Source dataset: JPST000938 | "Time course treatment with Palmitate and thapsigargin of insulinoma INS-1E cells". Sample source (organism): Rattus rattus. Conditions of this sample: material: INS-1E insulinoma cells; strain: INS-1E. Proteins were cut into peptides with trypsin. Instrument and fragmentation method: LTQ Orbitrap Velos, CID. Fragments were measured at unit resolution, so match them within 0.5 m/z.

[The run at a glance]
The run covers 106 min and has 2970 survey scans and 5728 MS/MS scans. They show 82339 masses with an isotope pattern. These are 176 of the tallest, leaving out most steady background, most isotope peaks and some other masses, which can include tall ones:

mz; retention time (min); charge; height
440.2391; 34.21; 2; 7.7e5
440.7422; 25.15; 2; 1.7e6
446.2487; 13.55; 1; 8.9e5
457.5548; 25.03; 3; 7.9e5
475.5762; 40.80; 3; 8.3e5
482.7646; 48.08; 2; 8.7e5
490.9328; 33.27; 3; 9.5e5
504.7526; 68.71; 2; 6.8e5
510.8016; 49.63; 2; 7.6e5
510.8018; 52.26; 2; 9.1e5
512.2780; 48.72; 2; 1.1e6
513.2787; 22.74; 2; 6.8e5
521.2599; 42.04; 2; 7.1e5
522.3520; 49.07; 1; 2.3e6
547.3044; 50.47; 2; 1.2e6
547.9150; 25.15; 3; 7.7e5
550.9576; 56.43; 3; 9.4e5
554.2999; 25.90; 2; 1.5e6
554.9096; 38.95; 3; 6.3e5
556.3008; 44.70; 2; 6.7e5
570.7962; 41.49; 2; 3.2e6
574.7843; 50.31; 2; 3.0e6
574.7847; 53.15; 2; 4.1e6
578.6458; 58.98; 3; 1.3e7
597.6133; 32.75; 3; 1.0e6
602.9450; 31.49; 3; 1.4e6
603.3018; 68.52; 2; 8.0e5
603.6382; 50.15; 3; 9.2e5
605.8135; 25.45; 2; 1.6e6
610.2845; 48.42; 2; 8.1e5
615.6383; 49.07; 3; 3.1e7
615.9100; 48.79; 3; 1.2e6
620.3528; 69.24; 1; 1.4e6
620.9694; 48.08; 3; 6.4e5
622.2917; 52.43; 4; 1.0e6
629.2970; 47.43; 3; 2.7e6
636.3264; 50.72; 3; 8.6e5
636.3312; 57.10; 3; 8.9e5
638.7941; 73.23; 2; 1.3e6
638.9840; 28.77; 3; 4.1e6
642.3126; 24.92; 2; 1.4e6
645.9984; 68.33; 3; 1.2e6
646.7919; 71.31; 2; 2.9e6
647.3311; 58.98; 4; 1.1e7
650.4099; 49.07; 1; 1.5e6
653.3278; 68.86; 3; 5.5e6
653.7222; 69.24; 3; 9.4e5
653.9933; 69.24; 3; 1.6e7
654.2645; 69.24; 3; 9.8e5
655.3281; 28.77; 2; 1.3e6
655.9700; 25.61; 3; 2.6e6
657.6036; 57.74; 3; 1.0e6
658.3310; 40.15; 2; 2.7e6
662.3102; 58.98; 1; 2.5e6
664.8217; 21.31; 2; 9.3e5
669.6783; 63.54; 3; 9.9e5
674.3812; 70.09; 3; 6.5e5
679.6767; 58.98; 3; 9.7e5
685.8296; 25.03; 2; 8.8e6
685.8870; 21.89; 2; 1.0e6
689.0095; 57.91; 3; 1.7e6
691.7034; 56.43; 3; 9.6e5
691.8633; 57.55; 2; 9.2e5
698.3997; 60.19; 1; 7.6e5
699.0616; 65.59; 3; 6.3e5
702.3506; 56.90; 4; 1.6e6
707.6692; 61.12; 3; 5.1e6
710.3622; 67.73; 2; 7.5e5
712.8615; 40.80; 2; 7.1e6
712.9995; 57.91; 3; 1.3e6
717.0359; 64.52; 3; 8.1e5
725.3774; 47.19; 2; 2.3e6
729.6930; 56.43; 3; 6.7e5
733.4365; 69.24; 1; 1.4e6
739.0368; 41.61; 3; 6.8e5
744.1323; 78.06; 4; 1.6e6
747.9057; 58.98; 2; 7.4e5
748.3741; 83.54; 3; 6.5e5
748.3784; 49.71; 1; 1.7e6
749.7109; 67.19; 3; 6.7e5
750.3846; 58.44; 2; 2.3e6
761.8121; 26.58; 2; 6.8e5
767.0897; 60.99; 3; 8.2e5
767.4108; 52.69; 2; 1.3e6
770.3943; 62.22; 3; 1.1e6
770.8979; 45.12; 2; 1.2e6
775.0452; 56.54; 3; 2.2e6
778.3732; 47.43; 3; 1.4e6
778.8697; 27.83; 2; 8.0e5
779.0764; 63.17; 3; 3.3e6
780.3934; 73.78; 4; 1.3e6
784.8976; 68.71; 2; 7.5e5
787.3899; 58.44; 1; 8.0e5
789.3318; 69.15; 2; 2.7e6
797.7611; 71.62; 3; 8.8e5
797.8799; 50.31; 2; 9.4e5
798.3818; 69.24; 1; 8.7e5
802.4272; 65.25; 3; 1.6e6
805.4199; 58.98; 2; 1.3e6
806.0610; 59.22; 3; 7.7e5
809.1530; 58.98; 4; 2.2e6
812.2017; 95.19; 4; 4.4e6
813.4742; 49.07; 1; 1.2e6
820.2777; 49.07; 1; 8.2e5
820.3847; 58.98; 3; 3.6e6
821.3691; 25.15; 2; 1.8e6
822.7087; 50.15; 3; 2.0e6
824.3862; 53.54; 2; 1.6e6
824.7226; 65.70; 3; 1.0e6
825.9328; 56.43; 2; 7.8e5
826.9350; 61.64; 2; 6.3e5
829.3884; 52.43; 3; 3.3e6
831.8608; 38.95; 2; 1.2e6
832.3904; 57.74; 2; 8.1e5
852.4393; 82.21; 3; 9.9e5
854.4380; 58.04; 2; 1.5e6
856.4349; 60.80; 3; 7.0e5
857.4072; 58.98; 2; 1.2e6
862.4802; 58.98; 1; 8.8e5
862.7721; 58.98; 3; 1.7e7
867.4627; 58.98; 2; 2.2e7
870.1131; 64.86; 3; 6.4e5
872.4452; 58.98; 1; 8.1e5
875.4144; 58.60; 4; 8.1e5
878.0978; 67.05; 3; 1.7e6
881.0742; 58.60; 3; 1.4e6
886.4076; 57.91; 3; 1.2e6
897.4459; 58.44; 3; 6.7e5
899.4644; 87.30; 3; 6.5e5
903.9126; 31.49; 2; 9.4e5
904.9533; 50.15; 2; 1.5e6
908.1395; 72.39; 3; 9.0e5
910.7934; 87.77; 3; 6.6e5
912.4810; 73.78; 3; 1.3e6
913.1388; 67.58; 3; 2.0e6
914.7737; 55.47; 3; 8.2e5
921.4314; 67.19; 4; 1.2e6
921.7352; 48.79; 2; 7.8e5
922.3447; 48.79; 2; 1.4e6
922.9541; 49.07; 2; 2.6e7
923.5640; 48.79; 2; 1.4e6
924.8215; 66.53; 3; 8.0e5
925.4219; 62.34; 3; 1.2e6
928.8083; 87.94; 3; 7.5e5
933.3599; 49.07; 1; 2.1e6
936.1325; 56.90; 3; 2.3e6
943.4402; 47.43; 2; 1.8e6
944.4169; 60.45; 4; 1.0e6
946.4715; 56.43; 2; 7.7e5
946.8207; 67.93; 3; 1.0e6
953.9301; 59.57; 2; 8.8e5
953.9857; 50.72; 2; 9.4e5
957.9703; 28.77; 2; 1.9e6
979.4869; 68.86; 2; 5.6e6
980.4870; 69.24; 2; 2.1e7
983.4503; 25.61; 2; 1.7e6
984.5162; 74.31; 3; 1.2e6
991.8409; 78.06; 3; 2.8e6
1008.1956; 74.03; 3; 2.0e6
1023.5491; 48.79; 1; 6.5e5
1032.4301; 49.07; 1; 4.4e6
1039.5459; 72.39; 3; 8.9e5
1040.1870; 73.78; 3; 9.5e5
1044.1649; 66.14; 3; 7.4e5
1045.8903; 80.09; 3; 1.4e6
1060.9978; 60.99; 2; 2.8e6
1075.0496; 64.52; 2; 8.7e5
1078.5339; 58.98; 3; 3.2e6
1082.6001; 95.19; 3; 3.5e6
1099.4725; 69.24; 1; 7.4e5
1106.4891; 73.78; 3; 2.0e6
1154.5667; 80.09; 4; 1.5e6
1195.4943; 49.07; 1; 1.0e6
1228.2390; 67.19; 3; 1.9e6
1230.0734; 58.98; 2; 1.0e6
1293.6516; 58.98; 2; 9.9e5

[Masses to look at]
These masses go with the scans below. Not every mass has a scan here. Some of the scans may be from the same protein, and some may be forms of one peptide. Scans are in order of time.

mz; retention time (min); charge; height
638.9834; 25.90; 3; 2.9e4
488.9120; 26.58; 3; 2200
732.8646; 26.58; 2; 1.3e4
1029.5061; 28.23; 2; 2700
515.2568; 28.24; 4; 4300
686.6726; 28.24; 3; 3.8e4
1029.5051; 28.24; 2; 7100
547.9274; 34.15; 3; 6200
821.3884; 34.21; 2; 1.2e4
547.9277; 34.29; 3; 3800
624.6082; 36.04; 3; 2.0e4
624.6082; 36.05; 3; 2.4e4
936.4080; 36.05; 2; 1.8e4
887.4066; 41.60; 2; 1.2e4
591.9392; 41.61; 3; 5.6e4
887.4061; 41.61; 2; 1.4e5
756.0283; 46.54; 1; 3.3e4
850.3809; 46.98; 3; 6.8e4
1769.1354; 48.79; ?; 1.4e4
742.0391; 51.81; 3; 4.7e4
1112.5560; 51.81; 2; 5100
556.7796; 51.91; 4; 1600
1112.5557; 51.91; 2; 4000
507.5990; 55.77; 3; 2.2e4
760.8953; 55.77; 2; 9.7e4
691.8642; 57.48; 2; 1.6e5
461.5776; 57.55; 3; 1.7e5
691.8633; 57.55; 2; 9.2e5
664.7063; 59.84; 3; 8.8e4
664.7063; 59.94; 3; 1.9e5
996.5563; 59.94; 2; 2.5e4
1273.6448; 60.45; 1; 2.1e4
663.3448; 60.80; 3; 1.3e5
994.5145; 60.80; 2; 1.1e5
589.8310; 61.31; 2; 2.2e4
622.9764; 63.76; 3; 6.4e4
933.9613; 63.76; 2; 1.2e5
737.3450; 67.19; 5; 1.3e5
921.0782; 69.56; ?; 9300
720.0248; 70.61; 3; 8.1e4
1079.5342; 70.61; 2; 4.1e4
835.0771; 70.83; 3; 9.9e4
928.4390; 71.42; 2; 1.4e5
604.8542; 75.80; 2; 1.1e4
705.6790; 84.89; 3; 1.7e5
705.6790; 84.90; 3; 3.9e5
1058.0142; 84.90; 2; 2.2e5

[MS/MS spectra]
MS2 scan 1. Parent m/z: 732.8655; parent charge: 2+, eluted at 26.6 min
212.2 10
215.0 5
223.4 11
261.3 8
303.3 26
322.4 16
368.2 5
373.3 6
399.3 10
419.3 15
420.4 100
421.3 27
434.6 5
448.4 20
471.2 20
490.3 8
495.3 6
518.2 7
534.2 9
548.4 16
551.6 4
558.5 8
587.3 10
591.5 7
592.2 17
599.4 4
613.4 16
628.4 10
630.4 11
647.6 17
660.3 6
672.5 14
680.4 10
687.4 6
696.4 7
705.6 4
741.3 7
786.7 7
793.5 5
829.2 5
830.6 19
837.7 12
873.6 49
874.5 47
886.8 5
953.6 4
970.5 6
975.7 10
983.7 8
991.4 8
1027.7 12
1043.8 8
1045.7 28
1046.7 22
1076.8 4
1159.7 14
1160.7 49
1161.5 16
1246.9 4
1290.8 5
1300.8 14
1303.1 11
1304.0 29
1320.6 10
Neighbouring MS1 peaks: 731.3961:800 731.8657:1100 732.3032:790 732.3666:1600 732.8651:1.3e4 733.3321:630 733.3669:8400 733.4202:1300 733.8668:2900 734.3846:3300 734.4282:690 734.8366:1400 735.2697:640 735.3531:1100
Peak labels:
420.4 b1
421.3 b1 isotope
558.5 y5-NH3
592.2 b3
672.5 y6
786.7 y7
793.5 b5
873.6 y8
970.5 y9-H2O
991.4 b7
1045.7 y10
1046.7 y10 isotope
1076.8 a8
1290.8 b10
What it could be: {"[+304.2054]-DGDSNPTLGER": 0.99}
Source protein: Huntingtin (Htt, P51111, Rattus norvegicus)

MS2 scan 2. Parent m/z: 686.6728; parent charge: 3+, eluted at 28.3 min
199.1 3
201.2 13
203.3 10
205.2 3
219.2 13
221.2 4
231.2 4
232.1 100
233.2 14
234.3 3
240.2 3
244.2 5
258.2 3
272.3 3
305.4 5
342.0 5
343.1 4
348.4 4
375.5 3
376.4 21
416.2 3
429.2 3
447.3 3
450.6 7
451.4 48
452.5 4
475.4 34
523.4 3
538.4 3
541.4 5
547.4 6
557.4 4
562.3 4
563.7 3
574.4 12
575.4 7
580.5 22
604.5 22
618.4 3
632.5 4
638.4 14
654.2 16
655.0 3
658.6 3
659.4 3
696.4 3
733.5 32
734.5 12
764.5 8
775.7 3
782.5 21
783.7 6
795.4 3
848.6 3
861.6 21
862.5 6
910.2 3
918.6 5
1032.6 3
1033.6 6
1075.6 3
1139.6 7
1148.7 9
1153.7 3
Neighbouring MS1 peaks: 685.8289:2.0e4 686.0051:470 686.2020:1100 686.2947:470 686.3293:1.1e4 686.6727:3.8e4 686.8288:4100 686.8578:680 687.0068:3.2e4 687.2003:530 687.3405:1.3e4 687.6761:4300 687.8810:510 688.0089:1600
Peak labels:
348.4 a1
376.4 b1
451.4 y1
452.5 y1 isotope
475.4 b2
580.5 y2
604.5 b3
696.4 b10 2+
733.5 b4
734.5 b4 isotope
764.5 y4-H2O
782.5 y4
783.7 y4 isotope
861.6 b5
862.5 b5 isotope
918.6 b6
1033.6 b7
1148.7 b8
What it could be: {"[+304.2054]-AVEEQGDDQDSEK[+304.2054]": 0.99}
Source protein: Heterogeneous nuclear ribonucleoprotein U-like 2 (Hnrnpul2, D4ABT8, Rattus norvegicus)

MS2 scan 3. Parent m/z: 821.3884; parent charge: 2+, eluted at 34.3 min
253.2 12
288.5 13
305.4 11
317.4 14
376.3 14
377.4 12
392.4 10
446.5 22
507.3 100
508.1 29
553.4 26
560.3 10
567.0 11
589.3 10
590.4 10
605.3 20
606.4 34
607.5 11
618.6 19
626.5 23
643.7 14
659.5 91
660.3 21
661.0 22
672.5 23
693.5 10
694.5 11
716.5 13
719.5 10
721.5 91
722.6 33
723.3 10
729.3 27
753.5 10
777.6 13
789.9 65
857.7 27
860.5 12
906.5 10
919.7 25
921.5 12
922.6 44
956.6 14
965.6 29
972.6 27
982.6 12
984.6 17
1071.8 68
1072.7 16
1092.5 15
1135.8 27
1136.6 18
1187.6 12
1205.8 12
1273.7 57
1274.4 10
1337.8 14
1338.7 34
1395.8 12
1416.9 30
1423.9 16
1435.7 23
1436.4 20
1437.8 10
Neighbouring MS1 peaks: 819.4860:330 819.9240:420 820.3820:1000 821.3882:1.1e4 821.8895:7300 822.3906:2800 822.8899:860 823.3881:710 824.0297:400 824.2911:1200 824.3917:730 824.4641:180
Peak labels:
317.4 y3
392.4 b1
446.5 y4
507.3 b2
606.4 b3
607.5 b3 isotope
659.5 y7
660.3 y7 isotope
693.5 a4
721.5 b4
722.6 b4 isotope
921.5 y9
965.6 b6-H2O
1135.8 y11
What it could be: {"[+304.2054]-SDVDM[+15.9949]DAAAEAAR": 0.98}
Source protein: Rho guanine nucleotide exchange factor 11 (Arhgef11, Q9ES67, Rattus norvegicus)

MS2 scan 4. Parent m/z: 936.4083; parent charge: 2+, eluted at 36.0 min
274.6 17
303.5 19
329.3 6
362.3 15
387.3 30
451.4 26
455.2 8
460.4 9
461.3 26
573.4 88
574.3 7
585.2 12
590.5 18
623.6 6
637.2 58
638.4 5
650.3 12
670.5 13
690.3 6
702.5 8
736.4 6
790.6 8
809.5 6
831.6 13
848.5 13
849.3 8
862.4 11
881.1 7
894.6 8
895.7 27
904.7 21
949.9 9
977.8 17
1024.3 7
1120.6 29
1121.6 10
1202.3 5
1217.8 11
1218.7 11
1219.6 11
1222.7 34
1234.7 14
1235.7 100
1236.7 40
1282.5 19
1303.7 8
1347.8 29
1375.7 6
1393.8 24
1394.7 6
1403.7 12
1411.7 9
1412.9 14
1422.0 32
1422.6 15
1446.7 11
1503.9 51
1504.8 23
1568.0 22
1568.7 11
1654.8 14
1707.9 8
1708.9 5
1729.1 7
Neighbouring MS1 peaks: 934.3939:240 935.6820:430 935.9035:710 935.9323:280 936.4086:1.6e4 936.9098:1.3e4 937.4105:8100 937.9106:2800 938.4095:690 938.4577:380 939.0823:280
Peak labels:
362.3 b1
451.4 y3
637.2 y5
690.3 y11-H2O 2+
862.4 b5
1120.6 b7
1121.6 b7 isotope
1235.7 b8
1236.7 b8 isotope
1393.8 a10
1403.7 b10-H2O
1422.0 b10
1568.7 b11
1707.9 b12-NH3
1708.9 b12-NH3 isotope
What it could be: {"[+304.2054]-GIEEEEEDGEM[+15.9949]RE": 0.98}
Source protein: Small nuclear ribonucleoprotein F (LOC108350623, A0A8I6G815, Rattus norvegicus)

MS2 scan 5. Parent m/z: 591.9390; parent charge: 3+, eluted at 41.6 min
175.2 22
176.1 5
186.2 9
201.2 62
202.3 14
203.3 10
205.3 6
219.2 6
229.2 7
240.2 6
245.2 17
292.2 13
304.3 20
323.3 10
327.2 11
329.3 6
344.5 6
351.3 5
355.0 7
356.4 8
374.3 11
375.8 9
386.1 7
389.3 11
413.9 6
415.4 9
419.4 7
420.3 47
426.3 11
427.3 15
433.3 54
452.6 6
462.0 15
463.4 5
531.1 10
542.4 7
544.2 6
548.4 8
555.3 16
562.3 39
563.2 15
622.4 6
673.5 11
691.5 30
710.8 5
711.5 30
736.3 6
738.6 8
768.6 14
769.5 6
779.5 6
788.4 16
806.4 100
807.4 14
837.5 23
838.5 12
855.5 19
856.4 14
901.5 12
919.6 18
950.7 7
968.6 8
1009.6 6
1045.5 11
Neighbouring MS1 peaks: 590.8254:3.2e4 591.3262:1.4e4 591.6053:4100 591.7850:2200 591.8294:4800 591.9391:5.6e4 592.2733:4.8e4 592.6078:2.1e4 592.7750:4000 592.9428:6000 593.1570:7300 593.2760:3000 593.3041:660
Peak labels:
175.2 y1
304.3 y2
415.4 y3-H2O
420.3 b1
433.3 y3
542.4 b7 2+
555.3 a2
562.3 y4
563.2 y4 isotope
673.5 y5-H2O
691.5 y5
711.5 b3
768.6 b4
769.5 b4 isotope
806.4 y6
807.4 y6 isotope
837.5 b5-H2O
855.5 b5
919.6 y7
968.6 b6
What it could be: {"[+304.2054]-DYQGSLDEEEER": 0.99}
Source protein: Gamma-adducin (Add3, Q62847, Rattus norvegicus)

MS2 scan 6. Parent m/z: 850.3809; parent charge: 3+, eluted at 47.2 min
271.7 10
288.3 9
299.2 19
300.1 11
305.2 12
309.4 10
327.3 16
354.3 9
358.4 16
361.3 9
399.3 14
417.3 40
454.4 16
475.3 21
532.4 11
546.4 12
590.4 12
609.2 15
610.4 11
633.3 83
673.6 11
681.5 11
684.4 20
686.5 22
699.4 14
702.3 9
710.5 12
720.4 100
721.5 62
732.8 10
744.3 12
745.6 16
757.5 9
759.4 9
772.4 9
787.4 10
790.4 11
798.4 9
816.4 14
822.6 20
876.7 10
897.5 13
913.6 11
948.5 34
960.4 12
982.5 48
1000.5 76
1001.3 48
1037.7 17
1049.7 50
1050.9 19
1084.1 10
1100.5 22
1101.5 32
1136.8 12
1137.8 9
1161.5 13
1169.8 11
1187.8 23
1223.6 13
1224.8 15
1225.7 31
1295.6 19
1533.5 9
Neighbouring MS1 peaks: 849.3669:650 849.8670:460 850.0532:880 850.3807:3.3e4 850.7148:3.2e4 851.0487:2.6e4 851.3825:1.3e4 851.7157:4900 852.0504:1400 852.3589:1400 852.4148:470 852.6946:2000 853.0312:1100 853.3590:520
Peak labels:
288.3 y2
399.3 y3-H2O
417.3 y3
546.4 y4
633.3 y5
702.3 y6-H2O
720.4 y6
798.4 b4
816.4 y7-NH3
876.7 y16 2+
913.6 b5
948.5 y8
982.5 b6-H2O
1000.5 b6
1049.7 y9
1050.9 y9 isotope
1136.8 y10
1137.8 y10 isotope
1223.6 y11
1225.7 b8
What it could be: {"[+304.2054]-GM[+15.9949]C[+57.0215]EDSPQTSSTDLSSEELR": 0.99}
Source protein: Ataxin-3 (Atxn3, O35815, Rattus norvegicus)

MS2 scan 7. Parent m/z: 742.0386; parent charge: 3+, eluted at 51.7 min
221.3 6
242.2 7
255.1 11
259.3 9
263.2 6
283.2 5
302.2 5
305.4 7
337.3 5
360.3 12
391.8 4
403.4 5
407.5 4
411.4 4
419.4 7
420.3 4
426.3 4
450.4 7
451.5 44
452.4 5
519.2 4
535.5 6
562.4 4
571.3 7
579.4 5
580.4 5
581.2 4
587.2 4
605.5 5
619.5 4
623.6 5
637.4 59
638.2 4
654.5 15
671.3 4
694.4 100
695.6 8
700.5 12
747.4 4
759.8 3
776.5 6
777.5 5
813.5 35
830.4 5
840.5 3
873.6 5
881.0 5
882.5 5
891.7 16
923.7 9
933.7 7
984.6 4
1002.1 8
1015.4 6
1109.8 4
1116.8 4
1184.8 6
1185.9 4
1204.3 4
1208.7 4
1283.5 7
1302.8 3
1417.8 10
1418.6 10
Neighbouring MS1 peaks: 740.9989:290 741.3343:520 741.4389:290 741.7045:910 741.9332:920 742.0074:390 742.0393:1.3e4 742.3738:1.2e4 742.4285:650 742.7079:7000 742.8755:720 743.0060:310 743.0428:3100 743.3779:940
Peak labels:
451.5 y1
452.4 y1 isotope
562.4 y2-H2O
580.4 y2
605.5 y9 2+
637.4 y3
638.2 y3 isotope
694.4 y4
695.6 y4 isotope
700.5 b10-H2O 2+
813.5 b4
882.5 b5-H2O
1015.4 b6
1302.8 b9
1417.8 b10
1418.6 b10 isotope
What it could be: {"[+304.2054]-EDTYSDTSVDLGGEK[+304.2054]": 0.99}
Source protein: Nuclear pore complex protein Nup133 (Nup133, D3Z8B2, Rattus norvegicus)

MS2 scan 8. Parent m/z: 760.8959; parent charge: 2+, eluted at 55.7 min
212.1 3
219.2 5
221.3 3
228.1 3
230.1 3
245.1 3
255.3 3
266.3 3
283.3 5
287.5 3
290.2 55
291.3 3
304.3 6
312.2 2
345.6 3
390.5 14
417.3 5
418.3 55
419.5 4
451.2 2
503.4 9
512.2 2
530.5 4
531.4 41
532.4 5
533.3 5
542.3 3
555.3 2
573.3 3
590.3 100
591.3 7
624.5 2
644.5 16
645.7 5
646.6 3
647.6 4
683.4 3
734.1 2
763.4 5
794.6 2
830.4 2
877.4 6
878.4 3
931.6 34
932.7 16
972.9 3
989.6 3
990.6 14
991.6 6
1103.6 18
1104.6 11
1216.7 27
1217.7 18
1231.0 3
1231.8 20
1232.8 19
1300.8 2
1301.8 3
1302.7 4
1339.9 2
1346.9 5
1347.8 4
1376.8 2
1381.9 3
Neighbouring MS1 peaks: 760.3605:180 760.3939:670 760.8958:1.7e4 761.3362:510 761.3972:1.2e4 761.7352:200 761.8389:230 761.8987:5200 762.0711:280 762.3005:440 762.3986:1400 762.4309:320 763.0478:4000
Peak labels:
290.2 y2
390.5 a1
418.3 b1
419.5 b1 isotope
503.4 a2
531.4 b2
532.4 b2 isotope
533.3 y5
573.3 y6-NH3
590.3 y6
591.3 y6 isotope
644.5 b3
645.7 b3 isotope
877.4 y9
878.4 y9 isotope
931.6 b6
932.7 b6 isotope
990.6 y10
991.6 y10 isotope
1103.6 y11
1104.6 y11 isotope
1231.8 b10
1232.8 b10 isotope
What it could be: {"[+304.2054]-LLIDGDGAGDDR": 0.99}
Source protein: THO complex subunit 7 (Thoc7, A0A8I6ABD9, Rattus norvegicus)

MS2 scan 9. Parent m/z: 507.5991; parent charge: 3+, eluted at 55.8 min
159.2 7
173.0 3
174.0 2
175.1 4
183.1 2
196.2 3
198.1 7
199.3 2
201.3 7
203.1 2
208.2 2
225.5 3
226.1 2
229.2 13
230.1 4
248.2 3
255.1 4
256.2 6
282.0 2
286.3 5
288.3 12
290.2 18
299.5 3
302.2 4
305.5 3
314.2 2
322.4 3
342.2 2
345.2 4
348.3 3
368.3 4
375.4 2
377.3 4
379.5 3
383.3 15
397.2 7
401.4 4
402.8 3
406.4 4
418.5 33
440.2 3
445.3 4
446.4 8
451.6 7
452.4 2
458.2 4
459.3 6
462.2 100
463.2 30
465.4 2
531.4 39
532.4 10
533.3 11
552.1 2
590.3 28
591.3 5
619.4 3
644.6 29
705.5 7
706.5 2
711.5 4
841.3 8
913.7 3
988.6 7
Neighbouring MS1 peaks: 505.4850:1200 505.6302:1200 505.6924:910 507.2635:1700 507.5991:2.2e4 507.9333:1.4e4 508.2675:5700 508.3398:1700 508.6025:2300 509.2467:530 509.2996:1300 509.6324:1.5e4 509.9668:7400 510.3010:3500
The same neutral mass as scan 8, in a different charge state and at about the same time. Shared peaks include scan 8's b1, b2, b3, y2, y5 and y6.
Peak labels:
203.1 y3 2+
290.2 y2
418.5 b1
445.3 y4-NH3
462.2 y4
463.2 y4 isotope
531.4 b2
532.4 b2 isotope
533.3 y5
590.3 y6
591.3 y6 isotope
644.6 b3
988.6 b7
What it could be: {"[+304.2054]-LLIDGDGAGDDR": 0.99}
Source protein: THO complex subunit 7 (Thoc7, A0A8I6ABD9, Rattus norvegicus)

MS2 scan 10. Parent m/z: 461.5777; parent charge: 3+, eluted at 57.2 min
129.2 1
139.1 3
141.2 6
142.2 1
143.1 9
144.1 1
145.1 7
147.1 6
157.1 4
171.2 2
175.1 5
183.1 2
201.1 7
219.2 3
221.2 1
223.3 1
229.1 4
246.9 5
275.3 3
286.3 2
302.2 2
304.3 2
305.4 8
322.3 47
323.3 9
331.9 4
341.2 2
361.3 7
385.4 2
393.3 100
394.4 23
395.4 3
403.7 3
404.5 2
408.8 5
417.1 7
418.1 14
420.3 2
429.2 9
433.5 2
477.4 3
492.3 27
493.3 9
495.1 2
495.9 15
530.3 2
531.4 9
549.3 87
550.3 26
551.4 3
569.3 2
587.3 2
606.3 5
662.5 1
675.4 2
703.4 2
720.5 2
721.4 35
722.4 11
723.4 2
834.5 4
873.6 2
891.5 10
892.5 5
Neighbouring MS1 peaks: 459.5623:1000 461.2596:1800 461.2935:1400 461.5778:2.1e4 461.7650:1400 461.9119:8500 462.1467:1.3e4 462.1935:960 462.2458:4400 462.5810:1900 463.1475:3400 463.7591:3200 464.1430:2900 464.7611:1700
Peak labels:
175.1 y1
275.3 y5 2+
322.3 y2
331.9 y6 2+
393.3 y3
394.4 y3 isotope
418.1 b5 2+
420.3 b1
477.4 b2
492.3 y4
493.3 y4 isotope
495.9 b7 2+
531.4 b8 2+
549.3 y5
550.3 y5 isotope
606.3 b3
662.5 y6
703.4 b4-H2O
721.4 b4
722.4 b4 isotope
834.5 b5
891.5 b6
892.5 b6 isotope
What it could be: {"[+304.2054]-N[+0.9840]GEDLGVAFR": 0.99}
Source protein: Heterogeneous nuclear ribonucleoprotein U-like 2 (Hnrnpul2, D4ABT8, Rattus norvegicus)

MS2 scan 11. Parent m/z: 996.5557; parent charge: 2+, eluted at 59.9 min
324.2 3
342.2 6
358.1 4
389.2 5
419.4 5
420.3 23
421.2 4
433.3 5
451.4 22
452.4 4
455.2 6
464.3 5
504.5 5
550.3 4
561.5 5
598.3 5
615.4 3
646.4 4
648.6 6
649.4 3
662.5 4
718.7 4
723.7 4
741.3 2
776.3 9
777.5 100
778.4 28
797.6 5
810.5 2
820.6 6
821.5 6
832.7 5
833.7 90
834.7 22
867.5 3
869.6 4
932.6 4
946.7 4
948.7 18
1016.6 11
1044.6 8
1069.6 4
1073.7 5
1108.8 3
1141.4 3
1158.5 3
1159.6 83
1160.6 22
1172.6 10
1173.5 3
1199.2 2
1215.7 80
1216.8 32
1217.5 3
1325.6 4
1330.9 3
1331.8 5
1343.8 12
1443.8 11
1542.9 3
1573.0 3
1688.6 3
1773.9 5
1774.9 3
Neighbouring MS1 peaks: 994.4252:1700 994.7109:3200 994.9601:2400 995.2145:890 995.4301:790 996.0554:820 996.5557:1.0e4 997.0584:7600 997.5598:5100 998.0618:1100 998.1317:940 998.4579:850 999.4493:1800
Peak labels:
420.3 b1
421.2 b1 isotope
433.3 y1-H2O
451.4 y1
452.4 y1 isotope
550.3 y2
662.5 b3
777.5 b4
778.4 b4 isotope
833.7 y5
834.7 y5 isotope
948.7 y6
1016.6 a7
1044.6 b7
1159.6 b8
1160.6 b8 isotope
1215.7 y9
1216.8 y9 isotope
1330.9 y10
1343.8 b10
1573.0 y12
What it could be: {"[+304.2054]-DLEDPGIDPSVVK[+304.2054]": 0.99}
Source protein: Dystonin (Dst, A0A8I5ZQD4, Rattus norvegicus)

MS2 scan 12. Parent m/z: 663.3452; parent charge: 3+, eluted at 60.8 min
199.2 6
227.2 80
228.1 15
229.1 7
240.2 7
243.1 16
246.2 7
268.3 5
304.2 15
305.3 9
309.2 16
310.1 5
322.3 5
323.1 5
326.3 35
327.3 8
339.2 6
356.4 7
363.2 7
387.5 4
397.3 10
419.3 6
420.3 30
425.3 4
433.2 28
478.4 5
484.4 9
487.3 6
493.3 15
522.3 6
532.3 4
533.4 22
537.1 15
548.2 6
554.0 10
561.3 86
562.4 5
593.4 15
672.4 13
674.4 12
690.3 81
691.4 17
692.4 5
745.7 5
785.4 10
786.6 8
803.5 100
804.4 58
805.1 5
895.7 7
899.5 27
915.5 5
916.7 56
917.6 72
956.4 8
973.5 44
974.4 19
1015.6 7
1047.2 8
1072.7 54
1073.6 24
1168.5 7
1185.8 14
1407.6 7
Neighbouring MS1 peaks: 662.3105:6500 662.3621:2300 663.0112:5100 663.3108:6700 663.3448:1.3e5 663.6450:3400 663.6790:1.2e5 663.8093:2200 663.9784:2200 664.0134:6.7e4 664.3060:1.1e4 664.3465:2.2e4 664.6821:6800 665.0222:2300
Peak labels:
304.2 y2
420.3 b1
433.2 y3
533.4 b2
537.1 b7 2+
561.3 y4
562.4 y4 isotope
593.4 b8 2+
672.4 y5-H2O
690.3 y5
691.4 y5 isotope
803.5 y6
804.4 y6 isotope
899.5 y7-NH3
916.7 y7
956.4 b6-NH3
973.5 b6
974.4 b6 isotope
1015.6 y8
1072.7 b7
1073.6 b7 isotope
1185.8 b8
What it could be: {"[+304.2054]-DLDPNNVIIEQEER": 0.99}
Source protein: Zinc finger CCHC domain-containing protein 17 (Zcchc17, A6ISP0, Rattus norvegicus)

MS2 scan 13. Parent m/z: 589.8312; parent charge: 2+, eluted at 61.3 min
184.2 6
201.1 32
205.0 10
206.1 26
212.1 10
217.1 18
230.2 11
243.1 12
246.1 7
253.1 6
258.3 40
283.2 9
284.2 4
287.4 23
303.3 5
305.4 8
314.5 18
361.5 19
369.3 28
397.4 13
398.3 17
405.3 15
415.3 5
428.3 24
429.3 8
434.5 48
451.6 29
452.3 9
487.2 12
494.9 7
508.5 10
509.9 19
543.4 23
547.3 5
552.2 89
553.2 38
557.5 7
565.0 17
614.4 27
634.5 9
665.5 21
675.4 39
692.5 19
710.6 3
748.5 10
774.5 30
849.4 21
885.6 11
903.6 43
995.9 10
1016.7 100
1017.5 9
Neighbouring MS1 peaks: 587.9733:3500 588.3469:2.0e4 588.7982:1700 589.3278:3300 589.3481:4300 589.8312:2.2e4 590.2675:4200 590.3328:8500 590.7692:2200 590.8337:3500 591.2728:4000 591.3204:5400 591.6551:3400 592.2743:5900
Peak labels:
405.3 y4
434.5 b1
547.3 b2
675.4 b3
774.5 b4
885.6 b5-H2O
903.6 b5
1016.7 b6
What it could be: {"[+304.2054]-ELQVELSG": 0.99}
Source protein: Stathmin-2 (Stmn2, P21818, Rattus norvegicus)

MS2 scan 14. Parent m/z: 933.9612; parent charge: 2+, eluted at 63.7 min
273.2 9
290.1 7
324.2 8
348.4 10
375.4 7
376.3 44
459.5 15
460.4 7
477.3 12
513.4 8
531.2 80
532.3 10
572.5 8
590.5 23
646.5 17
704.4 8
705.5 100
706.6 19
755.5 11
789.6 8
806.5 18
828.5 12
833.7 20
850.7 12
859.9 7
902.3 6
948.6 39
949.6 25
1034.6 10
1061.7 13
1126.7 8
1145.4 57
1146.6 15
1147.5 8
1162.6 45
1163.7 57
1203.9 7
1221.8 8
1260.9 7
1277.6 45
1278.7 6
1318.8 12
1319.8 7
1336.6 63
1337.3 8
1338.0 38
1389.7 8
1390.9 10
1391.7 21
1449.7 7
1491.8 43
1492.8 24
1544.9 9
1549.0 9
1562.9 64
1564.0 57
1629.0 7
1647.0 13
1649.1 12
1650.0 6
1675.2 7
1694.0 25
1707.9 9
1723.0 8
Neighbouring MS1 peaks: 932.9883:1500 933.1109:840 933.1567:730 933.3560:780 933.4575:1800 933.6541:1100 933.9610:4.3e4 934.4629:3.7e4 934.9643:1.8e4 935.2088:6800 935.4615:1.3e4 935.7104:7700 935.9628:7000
Peak labels:
273.2 y2-NH3
290.1 y2
348.4 a1
376.3 b1
459.5 b2-H2O
477.3 b2
513.4 y4-H2O
531.2 y4
532.3 y4 isotope
572.5 b3-H2O
590.5 b3
646.5 y5
705.5 b4
706.6 b4 isotope
806.5 y6
833.7 b5
902.3 y7-NH3
948.6 b6
949.6 b6 isotope
1034.6 y8
1061.7 b7
1162.6 y9
1221.8 b8
1277.6 y10
1278.7 y10 isotope
1318.8 b9-H2O
1336.6 b9
1390.9 y11
1491.8 y12
1492.8 y12 isotope
What it could be: {"[+304.2054]-ATLDQDLC[+57.0215]DQLDR": 0.99}
Source protein: Chromatin assembly factor 1 subunit A (Chaf1a, A0ABK0LHP5, Rattus norvegicus)

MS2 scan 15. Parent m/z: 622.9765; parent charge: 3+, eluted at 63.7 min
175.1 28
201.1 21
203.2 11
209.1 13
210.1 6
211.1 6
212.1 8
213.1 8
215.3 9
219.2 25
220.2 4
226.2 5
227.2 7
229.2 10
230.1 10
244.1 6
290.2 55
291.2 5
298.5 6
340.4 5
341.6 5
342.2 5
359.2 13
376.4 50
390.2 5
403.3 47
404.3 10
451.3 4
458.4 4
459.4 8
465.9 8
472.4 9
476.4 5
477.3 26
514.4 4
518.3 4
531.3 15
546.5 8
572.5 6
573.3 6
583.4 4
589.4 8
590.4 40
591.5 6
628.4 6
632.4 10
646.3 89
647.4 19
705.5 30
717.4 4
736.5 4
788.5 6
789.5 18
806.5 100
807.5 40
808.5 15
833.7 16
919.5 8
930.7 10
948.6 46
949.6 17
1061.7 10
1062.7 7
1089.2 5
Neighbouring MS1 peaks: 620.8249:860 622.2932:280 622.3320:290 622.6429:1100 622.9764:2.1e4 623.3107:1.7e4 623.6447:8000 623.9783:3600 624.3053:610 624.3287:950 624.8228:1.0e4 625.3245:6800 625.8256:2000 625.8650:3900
Same neutral mass as scan 14, at another charge and at about the same time. Shared peaks include scan 14's b3, b4, b6, b7, y2, y4, y5 and y6.
Peak labels:
175.1 y1
290.2 y2
376.4 b1
403.3 y3
404.3 y3 isotope
451.3 y7-H2O 2+
459.4 b2-H2O
465.9 b6-H2O 2+
477.3 b2
514.4 y4-NH3
531.3 y4
572.5 b3-H2O
590.4 b3
591.5 b3 isotope
628.4 y5-H2O
646.3 y5
647.4 y5 isotope
705.5 b4
789.5 b11 2+
806.5 y6
807.5 y6 isotope
919.5 y7
930.7 b6-H2O
948.6 b6
949.6 b6 isotope
1061.7 b7
1062.7 b7 isotope
What it could be: {"[+304.2054]-ATLDQDLC[+57.0215]DQLDR": 0.99}
Source protein: Chromatin assembly factor 1 subunit A (Chaf1a, A0ABK0LHP5, Rattus norvegicus)

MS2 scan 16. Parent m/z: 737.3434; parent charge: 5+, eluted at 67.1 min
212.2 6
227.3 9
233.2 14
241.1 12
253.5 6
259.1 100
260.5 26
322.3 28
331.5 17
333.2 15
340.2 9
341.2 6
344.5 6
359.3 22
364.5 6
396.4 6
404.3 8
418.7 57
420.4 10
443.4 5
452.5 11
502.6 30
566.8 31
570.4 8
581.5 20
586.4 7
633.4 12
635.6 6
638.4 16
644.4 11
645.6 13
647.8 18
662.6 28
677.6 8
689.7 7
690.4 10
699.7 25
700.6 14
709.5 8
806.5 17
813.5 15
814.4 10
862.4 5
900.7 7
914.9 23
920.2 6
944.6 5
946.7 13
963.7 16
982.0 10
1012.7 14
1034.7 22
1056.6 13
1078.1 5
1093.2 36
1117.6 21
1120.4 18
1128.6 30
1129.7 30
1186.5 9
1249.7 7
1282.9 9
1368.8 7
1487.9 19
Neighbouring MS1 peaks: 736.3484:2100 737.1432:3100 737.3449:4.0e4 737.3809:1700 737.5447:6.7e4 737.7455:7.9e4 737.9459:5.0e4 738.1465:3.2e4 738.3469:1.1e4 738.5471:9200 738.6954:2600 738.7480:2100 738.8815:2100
Peak labels:
233.2 y2
418.7 b1
581.5 b2
586.4 y5-H2O
709.5 b3
946.7 y9
963.7 b7-H2O
1128.6 b8
1282.9 b10
What it could be: {"[+304.2054]-LYQSAGGM[+15.9949]PGGM[+15.9949]PGGFPGGGAPPSGGASSGPTIEEVD": 0.60}
Source protein: Heat shock cognate 71 kDa protein (Hspa8, P63018, Rattus norvegicus), if the peptide is right

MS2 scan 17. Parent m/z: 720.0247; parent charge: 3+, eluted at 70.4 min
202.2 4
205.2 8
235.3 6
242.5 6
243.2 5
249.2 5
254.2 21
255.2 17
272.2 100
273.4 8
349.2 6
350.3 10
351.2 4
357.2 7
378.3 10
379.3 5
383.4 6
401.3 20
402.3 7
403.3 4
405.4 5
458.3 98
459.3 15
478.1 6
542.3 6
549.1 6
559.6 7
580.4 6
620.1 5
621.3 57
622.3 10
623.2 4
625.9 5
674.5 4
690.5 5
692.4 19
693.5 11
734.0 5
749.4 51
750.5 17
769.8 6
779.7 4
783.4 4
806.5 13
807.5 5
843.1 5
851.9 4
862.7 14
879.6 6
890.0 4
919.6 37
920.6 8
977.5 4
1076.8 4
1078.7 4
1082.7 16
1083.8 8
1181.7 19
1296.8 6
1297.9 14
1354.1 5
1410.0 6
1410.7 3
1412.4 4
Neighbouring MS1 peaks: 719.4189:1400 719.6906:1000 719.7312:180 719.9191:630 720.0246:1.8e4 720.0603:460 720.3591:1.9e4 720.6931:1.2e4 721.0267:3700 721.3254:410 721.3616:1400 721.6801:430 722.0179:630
Peak labels:
254.2 y2-H2O
272.2 y2
383.4 y3-H2O
401.3 y3
402.3 y3 isotope
458.3 y4
621.3 y5
622.3 y5 isotope
674.5 y6-H2O
692.4 y6
734.0 b11 2+
749.4 y7
750.5 y7 isotope
806.5 b5
807.5 b5 isotope
862.7 y8
879.6 b14 2+
919.6 b6
920.6 b6 isotope
977.5 y9
1082.7 b7
1083.8 b7 isotope
1181.7 b8
1296.8 b9
1410.0 b10
What it could be: {"[+304.2054]-GDEAELYVDIGAYGEPR": 0.99}
Source protein: Delta(24)-sterol reductase (Dhcr24, Q5BQE6, Rattus norvegicus)

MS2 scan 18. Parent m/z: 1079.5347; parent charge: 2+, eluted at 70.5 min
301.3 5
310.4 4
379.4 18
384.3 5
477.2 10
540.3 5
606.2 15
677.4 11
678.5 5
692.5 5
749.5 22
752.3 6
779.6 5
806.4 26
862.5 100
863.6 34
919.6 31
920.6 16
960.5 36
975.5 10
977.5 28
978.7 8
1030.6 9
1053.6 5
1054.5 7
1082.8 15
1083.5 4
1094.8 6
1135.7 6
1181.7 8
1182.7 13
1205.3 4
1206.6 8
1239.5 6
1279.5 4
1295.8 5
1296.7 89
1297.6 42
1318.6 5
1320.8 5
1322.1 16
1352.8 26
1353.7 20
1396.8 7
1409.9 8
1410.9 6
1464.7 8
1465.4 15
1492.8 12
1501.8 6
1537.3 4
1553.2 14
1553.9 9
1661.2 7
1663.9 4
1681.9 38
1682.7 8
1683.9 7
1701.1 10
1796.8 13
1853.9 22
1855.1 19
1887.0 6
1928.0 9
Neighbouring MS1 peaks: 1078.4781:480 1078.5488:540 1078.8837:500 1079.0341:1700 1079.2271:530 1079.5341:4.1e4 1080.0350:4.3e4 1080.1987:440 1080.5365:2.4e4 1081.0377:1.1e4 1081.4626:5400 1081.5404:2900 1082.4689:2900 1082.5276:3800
Same neutral mass as scan 17, at another charge and at about the same time. Recurring here: that scan's b7, b8, b9, b10, y6, y7, y8 and y9.
Peak labels:
384.3 y3-NH3
477.2 b2
606.2 b3
677.4 b4
678.5 b4 isotope
692.5 y6
749.5 y7
806.4 b5
862.5 y8
863.6 y8 isotope
919.6 b6
920.6 b6 isotope
960.5 y9-NH3
977.5 y9
978.7 y9 isotope
1054.5 a7
1082.8 b7
1181.7 b8
1296.7 b9
1297.6 b9 isotope
1352.8 y12
1353.7 y12 isotope
1409.9 b10
1410.9 b10 isotope
1464.7 y13-NH3
1663.9 y15-H2O
1681.9 y15
1682.7 y15 isotope
1701.1 b13
1796.8 y16
1887.0 b15
What it could be: {"[+304.2054]-GDEAELYVDIGAYGEPR": 0.99}
Source protein: Delta(24)-sterol reductase (Dhcr24, Q5BQE6, Rattus norvegicus)

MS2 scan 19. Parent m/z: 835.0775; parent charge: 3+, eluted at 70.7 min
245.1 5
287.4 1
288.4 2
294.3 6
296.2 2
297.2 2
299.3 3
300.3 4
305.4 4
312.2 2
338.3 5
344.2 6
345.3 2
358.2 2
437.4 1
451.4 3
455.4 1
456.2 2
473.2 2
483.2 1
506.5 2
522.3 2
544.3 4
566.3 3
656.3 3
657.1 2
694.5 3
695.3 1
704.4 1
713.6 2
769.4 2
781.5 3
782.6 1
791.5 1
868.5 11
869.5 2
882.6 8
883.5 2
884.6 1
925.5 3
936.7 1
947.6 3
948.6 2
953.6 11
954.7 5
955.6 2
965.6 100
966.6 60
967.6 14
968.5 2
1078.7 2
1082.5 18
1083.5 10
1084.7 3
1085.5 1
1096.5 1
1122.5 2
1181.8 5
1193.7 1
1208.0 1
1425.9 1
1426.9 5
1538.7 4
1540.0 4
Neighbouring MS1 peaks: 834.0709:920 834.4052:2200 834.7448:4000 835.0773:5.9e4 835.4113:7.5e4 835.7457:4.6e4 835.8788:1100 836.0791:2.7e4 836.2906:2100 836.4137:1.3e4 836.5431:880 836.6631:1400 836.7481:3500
Peak labels:
338.3 y2
451.4 y3
566.3 y4
694.5 y5
695.3 y5 isotope
713.6 b10 2+
781.5 y6
782.6 y6 isotope
868.5 y7
869.5 y7 isotope
882.6 b5
883.5 b5 isotope
947.6 y8-H2O
953.6 b6
954.7 b6 isotope
965.6 y8
966.6 y8 isotope
1082.5 b7
1083.5 b7 isotope
1181.8 b8
1538.7 b11
What it could be: {"[+304.2054]-TM[+15.9949]DTLAEVEDIPSSQDLYR": 0.99}
Source protein: Dynein, axonemal, assembly factor 5 (Dnaaf5, A0ABK0LDA6, Rattus norvegicus)

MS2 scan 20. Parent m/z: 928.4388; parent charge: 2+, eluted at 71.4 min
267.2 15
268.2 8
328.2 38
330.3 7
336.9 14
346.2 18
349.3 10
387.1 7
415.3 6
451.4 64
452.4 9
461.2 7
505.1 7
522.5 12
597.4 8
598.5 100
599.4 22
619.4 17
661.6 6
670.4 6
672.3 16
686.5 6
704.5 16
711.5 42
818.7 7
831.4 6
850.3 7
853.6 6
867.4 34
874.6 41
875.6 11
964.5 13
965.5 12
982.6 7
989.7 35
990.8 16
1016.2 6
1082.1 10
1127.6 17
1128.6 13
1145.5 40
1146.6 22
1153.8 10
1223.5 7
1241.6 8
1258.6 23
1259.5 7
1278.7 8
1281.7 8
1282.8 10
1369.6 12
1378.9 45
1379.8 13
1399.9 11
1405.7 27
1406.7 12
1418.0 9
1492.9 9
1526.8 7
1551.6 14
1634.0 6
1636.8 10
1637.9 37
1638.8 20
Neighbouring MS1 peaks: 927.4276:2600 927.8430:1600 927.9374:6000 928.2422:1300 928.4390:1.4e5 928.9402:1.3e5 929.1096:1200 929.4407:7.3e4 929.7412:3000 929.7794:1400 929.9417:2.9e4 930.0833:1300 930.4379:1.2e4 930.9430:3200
Peak labels:
346.2 b3-H2O
451.4 y1
452.4 y1 isotope
461.2 b4-NH3
598.5 y2
599.4 y2 isotope
686.5 b6-H2O
704.5 b6
711.5 y3
850.3 b7-NH3
867.4 b7
874.6 y4
875.6 y4 isotope
964.5 b8-H2O
989.7 y5
990.8 y5 isotope
1127.6 b9-H2O
1128.6 b9-H2O isotope
1145.5 b9
1146.6 b9 isotope
1241.6 b10-NH3
1258.6 b10
1259.5 b10 isotope
1281.7 y7
1378.9 y8
1379.8 y8 isotope
1405.7 b11
1406.7 b11 isotope
1492.9 y9
What it could be: {"[+42.0106]-SSM[+15.9949]NPEYDYLFK[+304.2054]": 0.99}
Source protein: Ras-related protein Rab-1A (Rab1A, Q6NYB7, Rattus norvegicus)

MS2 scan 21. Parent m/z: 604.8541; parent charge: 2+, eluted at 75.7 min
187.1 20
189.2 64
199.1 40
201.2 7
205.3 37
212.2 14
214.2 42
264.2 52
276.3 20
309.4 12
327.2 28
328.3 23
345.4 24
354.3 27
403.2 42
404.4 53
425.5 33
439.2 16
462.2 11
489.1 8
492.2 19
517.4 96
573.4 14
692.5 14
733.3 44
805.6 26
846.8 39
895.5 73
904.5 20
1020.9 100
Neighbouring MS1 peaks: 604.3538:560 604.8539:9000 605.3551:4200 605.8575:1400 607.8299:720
Peak labels:
189.2 y2
276.3 y3
345.4 y4-H2O
404.4 b1
517.4 b2
573.4 y6-H2O
692.5 y7
805.6 y8
846.8 b5
1020.9 b7
What it could be: {"[+304.2054]-VITDLSSGI": 0.99}
Source protein: CMP-N-acetylneuraminate-beta-1,4-galactoside alpha-2,3-sialyltransferase (St3gal3, Q02734, Rattus norvegicus)

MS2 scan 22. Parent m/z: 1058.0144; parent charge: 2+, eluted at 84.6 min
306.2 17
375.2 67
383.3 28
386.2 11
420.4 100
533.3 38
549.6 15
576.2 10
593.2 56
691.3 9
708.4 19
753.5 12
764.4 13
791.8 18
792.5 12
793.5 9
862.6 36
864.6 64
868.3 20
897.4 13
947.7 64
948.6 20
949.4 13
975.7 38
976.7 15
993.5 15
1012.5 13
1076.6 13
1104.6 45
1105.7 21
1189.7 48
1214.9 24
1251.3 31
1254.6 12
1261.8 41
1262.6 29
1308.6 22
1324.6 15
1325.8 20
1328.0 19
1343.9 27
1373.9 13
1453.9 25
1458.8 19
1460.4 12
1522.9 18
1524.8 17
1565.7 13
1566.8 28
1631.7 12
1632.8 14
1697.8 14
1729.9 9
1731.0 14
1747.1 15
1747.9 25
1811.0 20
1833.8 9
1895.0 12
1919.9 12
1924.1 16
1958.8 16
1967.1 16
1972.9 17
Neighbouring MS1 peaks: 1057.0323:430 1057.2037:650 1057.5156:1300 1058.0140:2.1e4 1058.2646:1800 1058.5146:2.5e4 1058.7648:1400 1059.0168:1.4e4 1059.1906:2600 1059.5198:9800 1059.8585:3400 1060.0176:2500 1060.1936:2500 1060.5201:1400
Peak labels:
375.2 y3
420.4 b1
533.3 b2
576.2 y4-NH3
593.2 y4
691.3 y5-NH3
708.4 y5
862.6 b5
864.6 y7
947.7 a6
975.7 b6
976.7 b6 isotope
993.5 y8-H2O
1076.6 a7
1104.6 b7
1105.7 b7 isotope
1308.6 b9
1324.6 y11
1453.9 y12
1522.9 b11
1565.7 y13-NH3
What it could be: {"[+304.2054]-DLEEALEM[+15.9949]GVDW[+31.9898]SLR": 0.85}
Source protein: RNA-splicing ligase RtcB homolog (Rtcb, Q6AYT3, Rattus norvegicus)

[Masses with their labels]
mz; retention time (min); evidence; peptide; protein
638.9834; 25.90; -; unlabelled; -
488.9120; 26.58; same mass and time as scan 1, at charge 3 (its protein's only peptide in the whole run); [+304.2054]-DGDSNPTLGER; Htt (rests on one peptide)
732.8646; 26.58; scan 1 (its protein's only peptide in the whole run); [+304.2054]-DGDSNPTLGER; Htt (rests on one peptide)
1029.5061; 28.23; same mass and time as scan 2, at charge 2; [+304.2054]-AVEEQGDDQDSEK[+304.2054]; Hnrnpul2
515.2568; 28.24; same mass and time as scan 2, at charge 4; [+304.2054]-AVEEQGDDQDSEK[+304.2054]; Hnrnpul2
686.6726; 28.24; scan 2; [+304.2054]-AVEEQGDDQDSEK[+304.2054]; Hnrnpul2
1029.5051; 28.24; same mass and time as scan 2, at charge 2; [+304.2054]-AVEEQGDDQDSEK[+304.2054]; Hnrnpul2
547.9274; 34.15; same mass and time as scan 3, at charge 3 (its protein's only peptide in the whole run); [+304.2054]-SDVDM[+15.9949]DAAAEAAR; Arhgef11 (rests on one peptide)
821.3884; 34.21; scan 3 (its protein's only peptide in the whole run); [+304.2054]-SDVDM[+15.9949]DAAAEAAR; Arhgef11 (rests on one peptide)
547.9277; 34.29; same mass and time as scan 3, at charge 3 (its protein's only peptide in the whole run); [+304.2054]-SDVDM[+15.9949]DAAAEAAR; Arhgef11 (rests on one peptide)
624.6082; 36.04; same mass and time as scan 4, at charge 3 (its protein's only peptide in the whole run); [+304.2054]-GIEEEEEDGEM[+15.9949]RE; Small nuclear ribonucleoprotein F (A0A8I6G815) (rests on one peptide)
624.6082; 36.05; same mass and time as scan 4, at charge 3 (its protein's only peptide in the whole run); [+304.2054]-GIEEEEEDGEM[+15.9949]RE; Small nuclear ribonucleoprotein F (A0A8I6G815) (rests on one peptide)
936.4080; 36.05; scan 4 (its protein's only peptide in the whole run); [+304.2054]-GIEEEEEDGEM[+15.9949]RE; Small nuclear ribonucleoprotein F (A0A8I6G815) (rests on one peptide)
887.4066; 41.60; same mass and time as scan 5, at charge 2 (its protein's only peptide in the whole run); [+304.2054]-DYQGSLDEEEER; Add3 (rests on one peptide)
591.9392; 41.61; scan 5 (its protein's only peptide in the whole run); [+304.2054]-DYQGSLDEEEER; Add3 (rests on one peptide)
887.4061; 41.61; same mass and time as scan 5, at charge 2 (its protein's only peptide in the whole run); [+304.2054]-DYQGSLDEEEER; Add3 (rests on one peptide)
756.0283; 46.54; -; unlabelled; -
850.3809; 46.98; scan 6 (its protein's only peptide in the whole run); [+304.2054]-GM[+15.9949]C[+57.0215]EDSPQTSSTDLSSEELR; Atxn3 (rests on one peptide)
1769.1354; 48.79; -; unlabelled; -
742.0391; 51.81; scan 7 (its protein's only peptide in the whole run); [+304.2054]-EDTYSDTSVDLGGEK[+304.2054]; Nup133 (rests on one peptide)
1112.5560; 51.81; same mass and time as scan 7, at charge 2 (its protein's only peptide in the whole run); [+304.2054]-EDTYSDTSVDLGGEK[+304.2054]; Nup133 (rests on one peptide)
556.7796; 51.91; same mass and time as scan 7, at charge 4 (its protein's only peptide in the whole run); [+304.2054]-EDTYSDTSVDLGGEK[+304.2054]; Nup133 (rests on one peptide)
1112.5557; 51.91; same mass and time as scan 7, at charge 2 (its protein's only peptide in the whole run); [+304.2054]-EDTYSDTSVDLGGEK[+304.2054]; Nup133 (rests on one peptide)
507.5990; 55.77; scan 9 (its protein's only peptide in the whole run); [+304.2054]-LLIDGDGAGDDR; Thoc7 (rests on one peptide)
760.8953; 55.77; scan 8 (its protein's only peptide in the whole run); [+304.2054]-LLIDGDGAGDDR; Thoc7 (rests on one peptide)
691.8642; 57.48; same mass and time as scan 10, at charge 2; [+304.2054]-N[+0.9840]GEDLGVAFR; Hnrnpul2
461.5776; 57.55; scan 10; [+304.2054]-N[+0.9840]GEDLGVAFR; Hnrnpul2
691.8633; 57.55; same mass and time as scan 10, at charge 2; [+304.2054]-N[+0.9840]GEDLGVAFR; Hnrnpul2
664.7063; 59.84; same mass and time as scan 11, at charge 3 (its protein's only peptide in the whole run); [+304.2054]-DLEDPGIDPSVVK[+304.2054]; Dst (rests on one peptide)
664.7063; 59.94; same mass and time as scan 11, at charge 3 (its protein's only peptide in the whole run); [+304.2054]-DLEDPGIDPSVVK[+304.2054]; Dst (rests on one peptide)
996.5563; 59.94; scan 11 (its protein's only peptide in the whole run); [+304.2054]-DLEDPGIDPSVVK[+304.2054]; Dst (rests on one peptide)
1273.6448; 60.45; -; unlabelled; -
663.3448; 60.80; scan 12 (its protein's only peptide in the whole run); [+304.2054]-DLDPNNVIIEQEER; Zcchc17 (rests on one peptide)
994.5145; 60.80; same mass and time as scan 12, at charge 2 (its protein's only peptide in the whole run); [+304.2054]-DLDPNNVIIEQEER; Zcchc17 (rests on one peptide)
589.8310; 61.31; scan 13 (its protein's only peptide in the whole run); [+304.2054]-ELQVELSG; Stmn2 (rests on one peptide)
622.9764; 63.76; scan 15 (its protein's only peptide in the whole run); [+304.2054]-ATLDQDLC[+57.0215]DQLDR; Chaf1a (rests on one peptide)
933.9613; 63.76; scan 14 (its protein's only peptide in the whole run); [+304.2054]-ATLDQDLC[+57.0215]DQLDR; Chaf1a (rests on one peptide)
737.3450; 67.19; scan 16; [+304.2054]-LYQSAGGM[+15.9949]PGGM[+15.9949]PGGFPGGGAPPSGGASSGPTIEEVD (uncertain); Hspa8, if the peptide is right
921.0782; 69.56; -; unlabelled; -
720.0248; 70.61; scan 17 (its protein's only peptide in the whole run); [+304.2054]-GDEAELYVDIGAYGEPR; Dhcr24 (rests on one peptide)
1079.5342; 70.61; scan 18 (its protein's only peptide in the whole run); [+304.2054]-GDEAELYVDIGAYGEPR; Dhcr24 (rests on one peptide)
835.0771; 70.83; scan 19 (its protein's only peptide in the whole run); [+304.2054]-TM[+15.9949]DTLAEVEDIPSSQDLYR; Dnaaf5 (rests on one peptide)
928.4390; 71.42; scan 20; [+42.0106]-SSM[+15.9949]NPEYDYLFK[+304.2054]; Rab1A
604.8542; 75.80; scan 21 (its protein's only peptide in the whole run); [+304.2054]-VITDLSSGI; St3gal3 (rests on one peptide)
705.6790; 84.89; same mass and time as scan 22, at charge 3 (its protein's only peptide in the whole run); [+304.2054]-DLEEALEM[+15.9949]GVDW[+31.9898]SLR; Rtcb (rests on one peptide)
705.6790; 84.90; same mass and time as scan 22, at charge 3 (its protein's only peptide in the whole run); [+304.2054]-DLEEALEM[+15.9949]GVDW[+31.9898]SLR; Rtcb (rests on one peptide)
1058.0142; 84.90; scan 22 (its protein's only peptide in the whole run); [+304.2054]-DLEEALEM[+15.9949]GVDW[+31.9898]SLR; Rtcb (rests on one peptide)

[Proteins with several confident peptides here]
- Scans 2 and 10: 2 peptides of Heterogeneous nuclear ribonucleoprotein U-like 2 (Hnrnpul2, D4ABT8, Rattus norvegicus). These scans cover residues 164-176 and 368-377 of its 736 residues.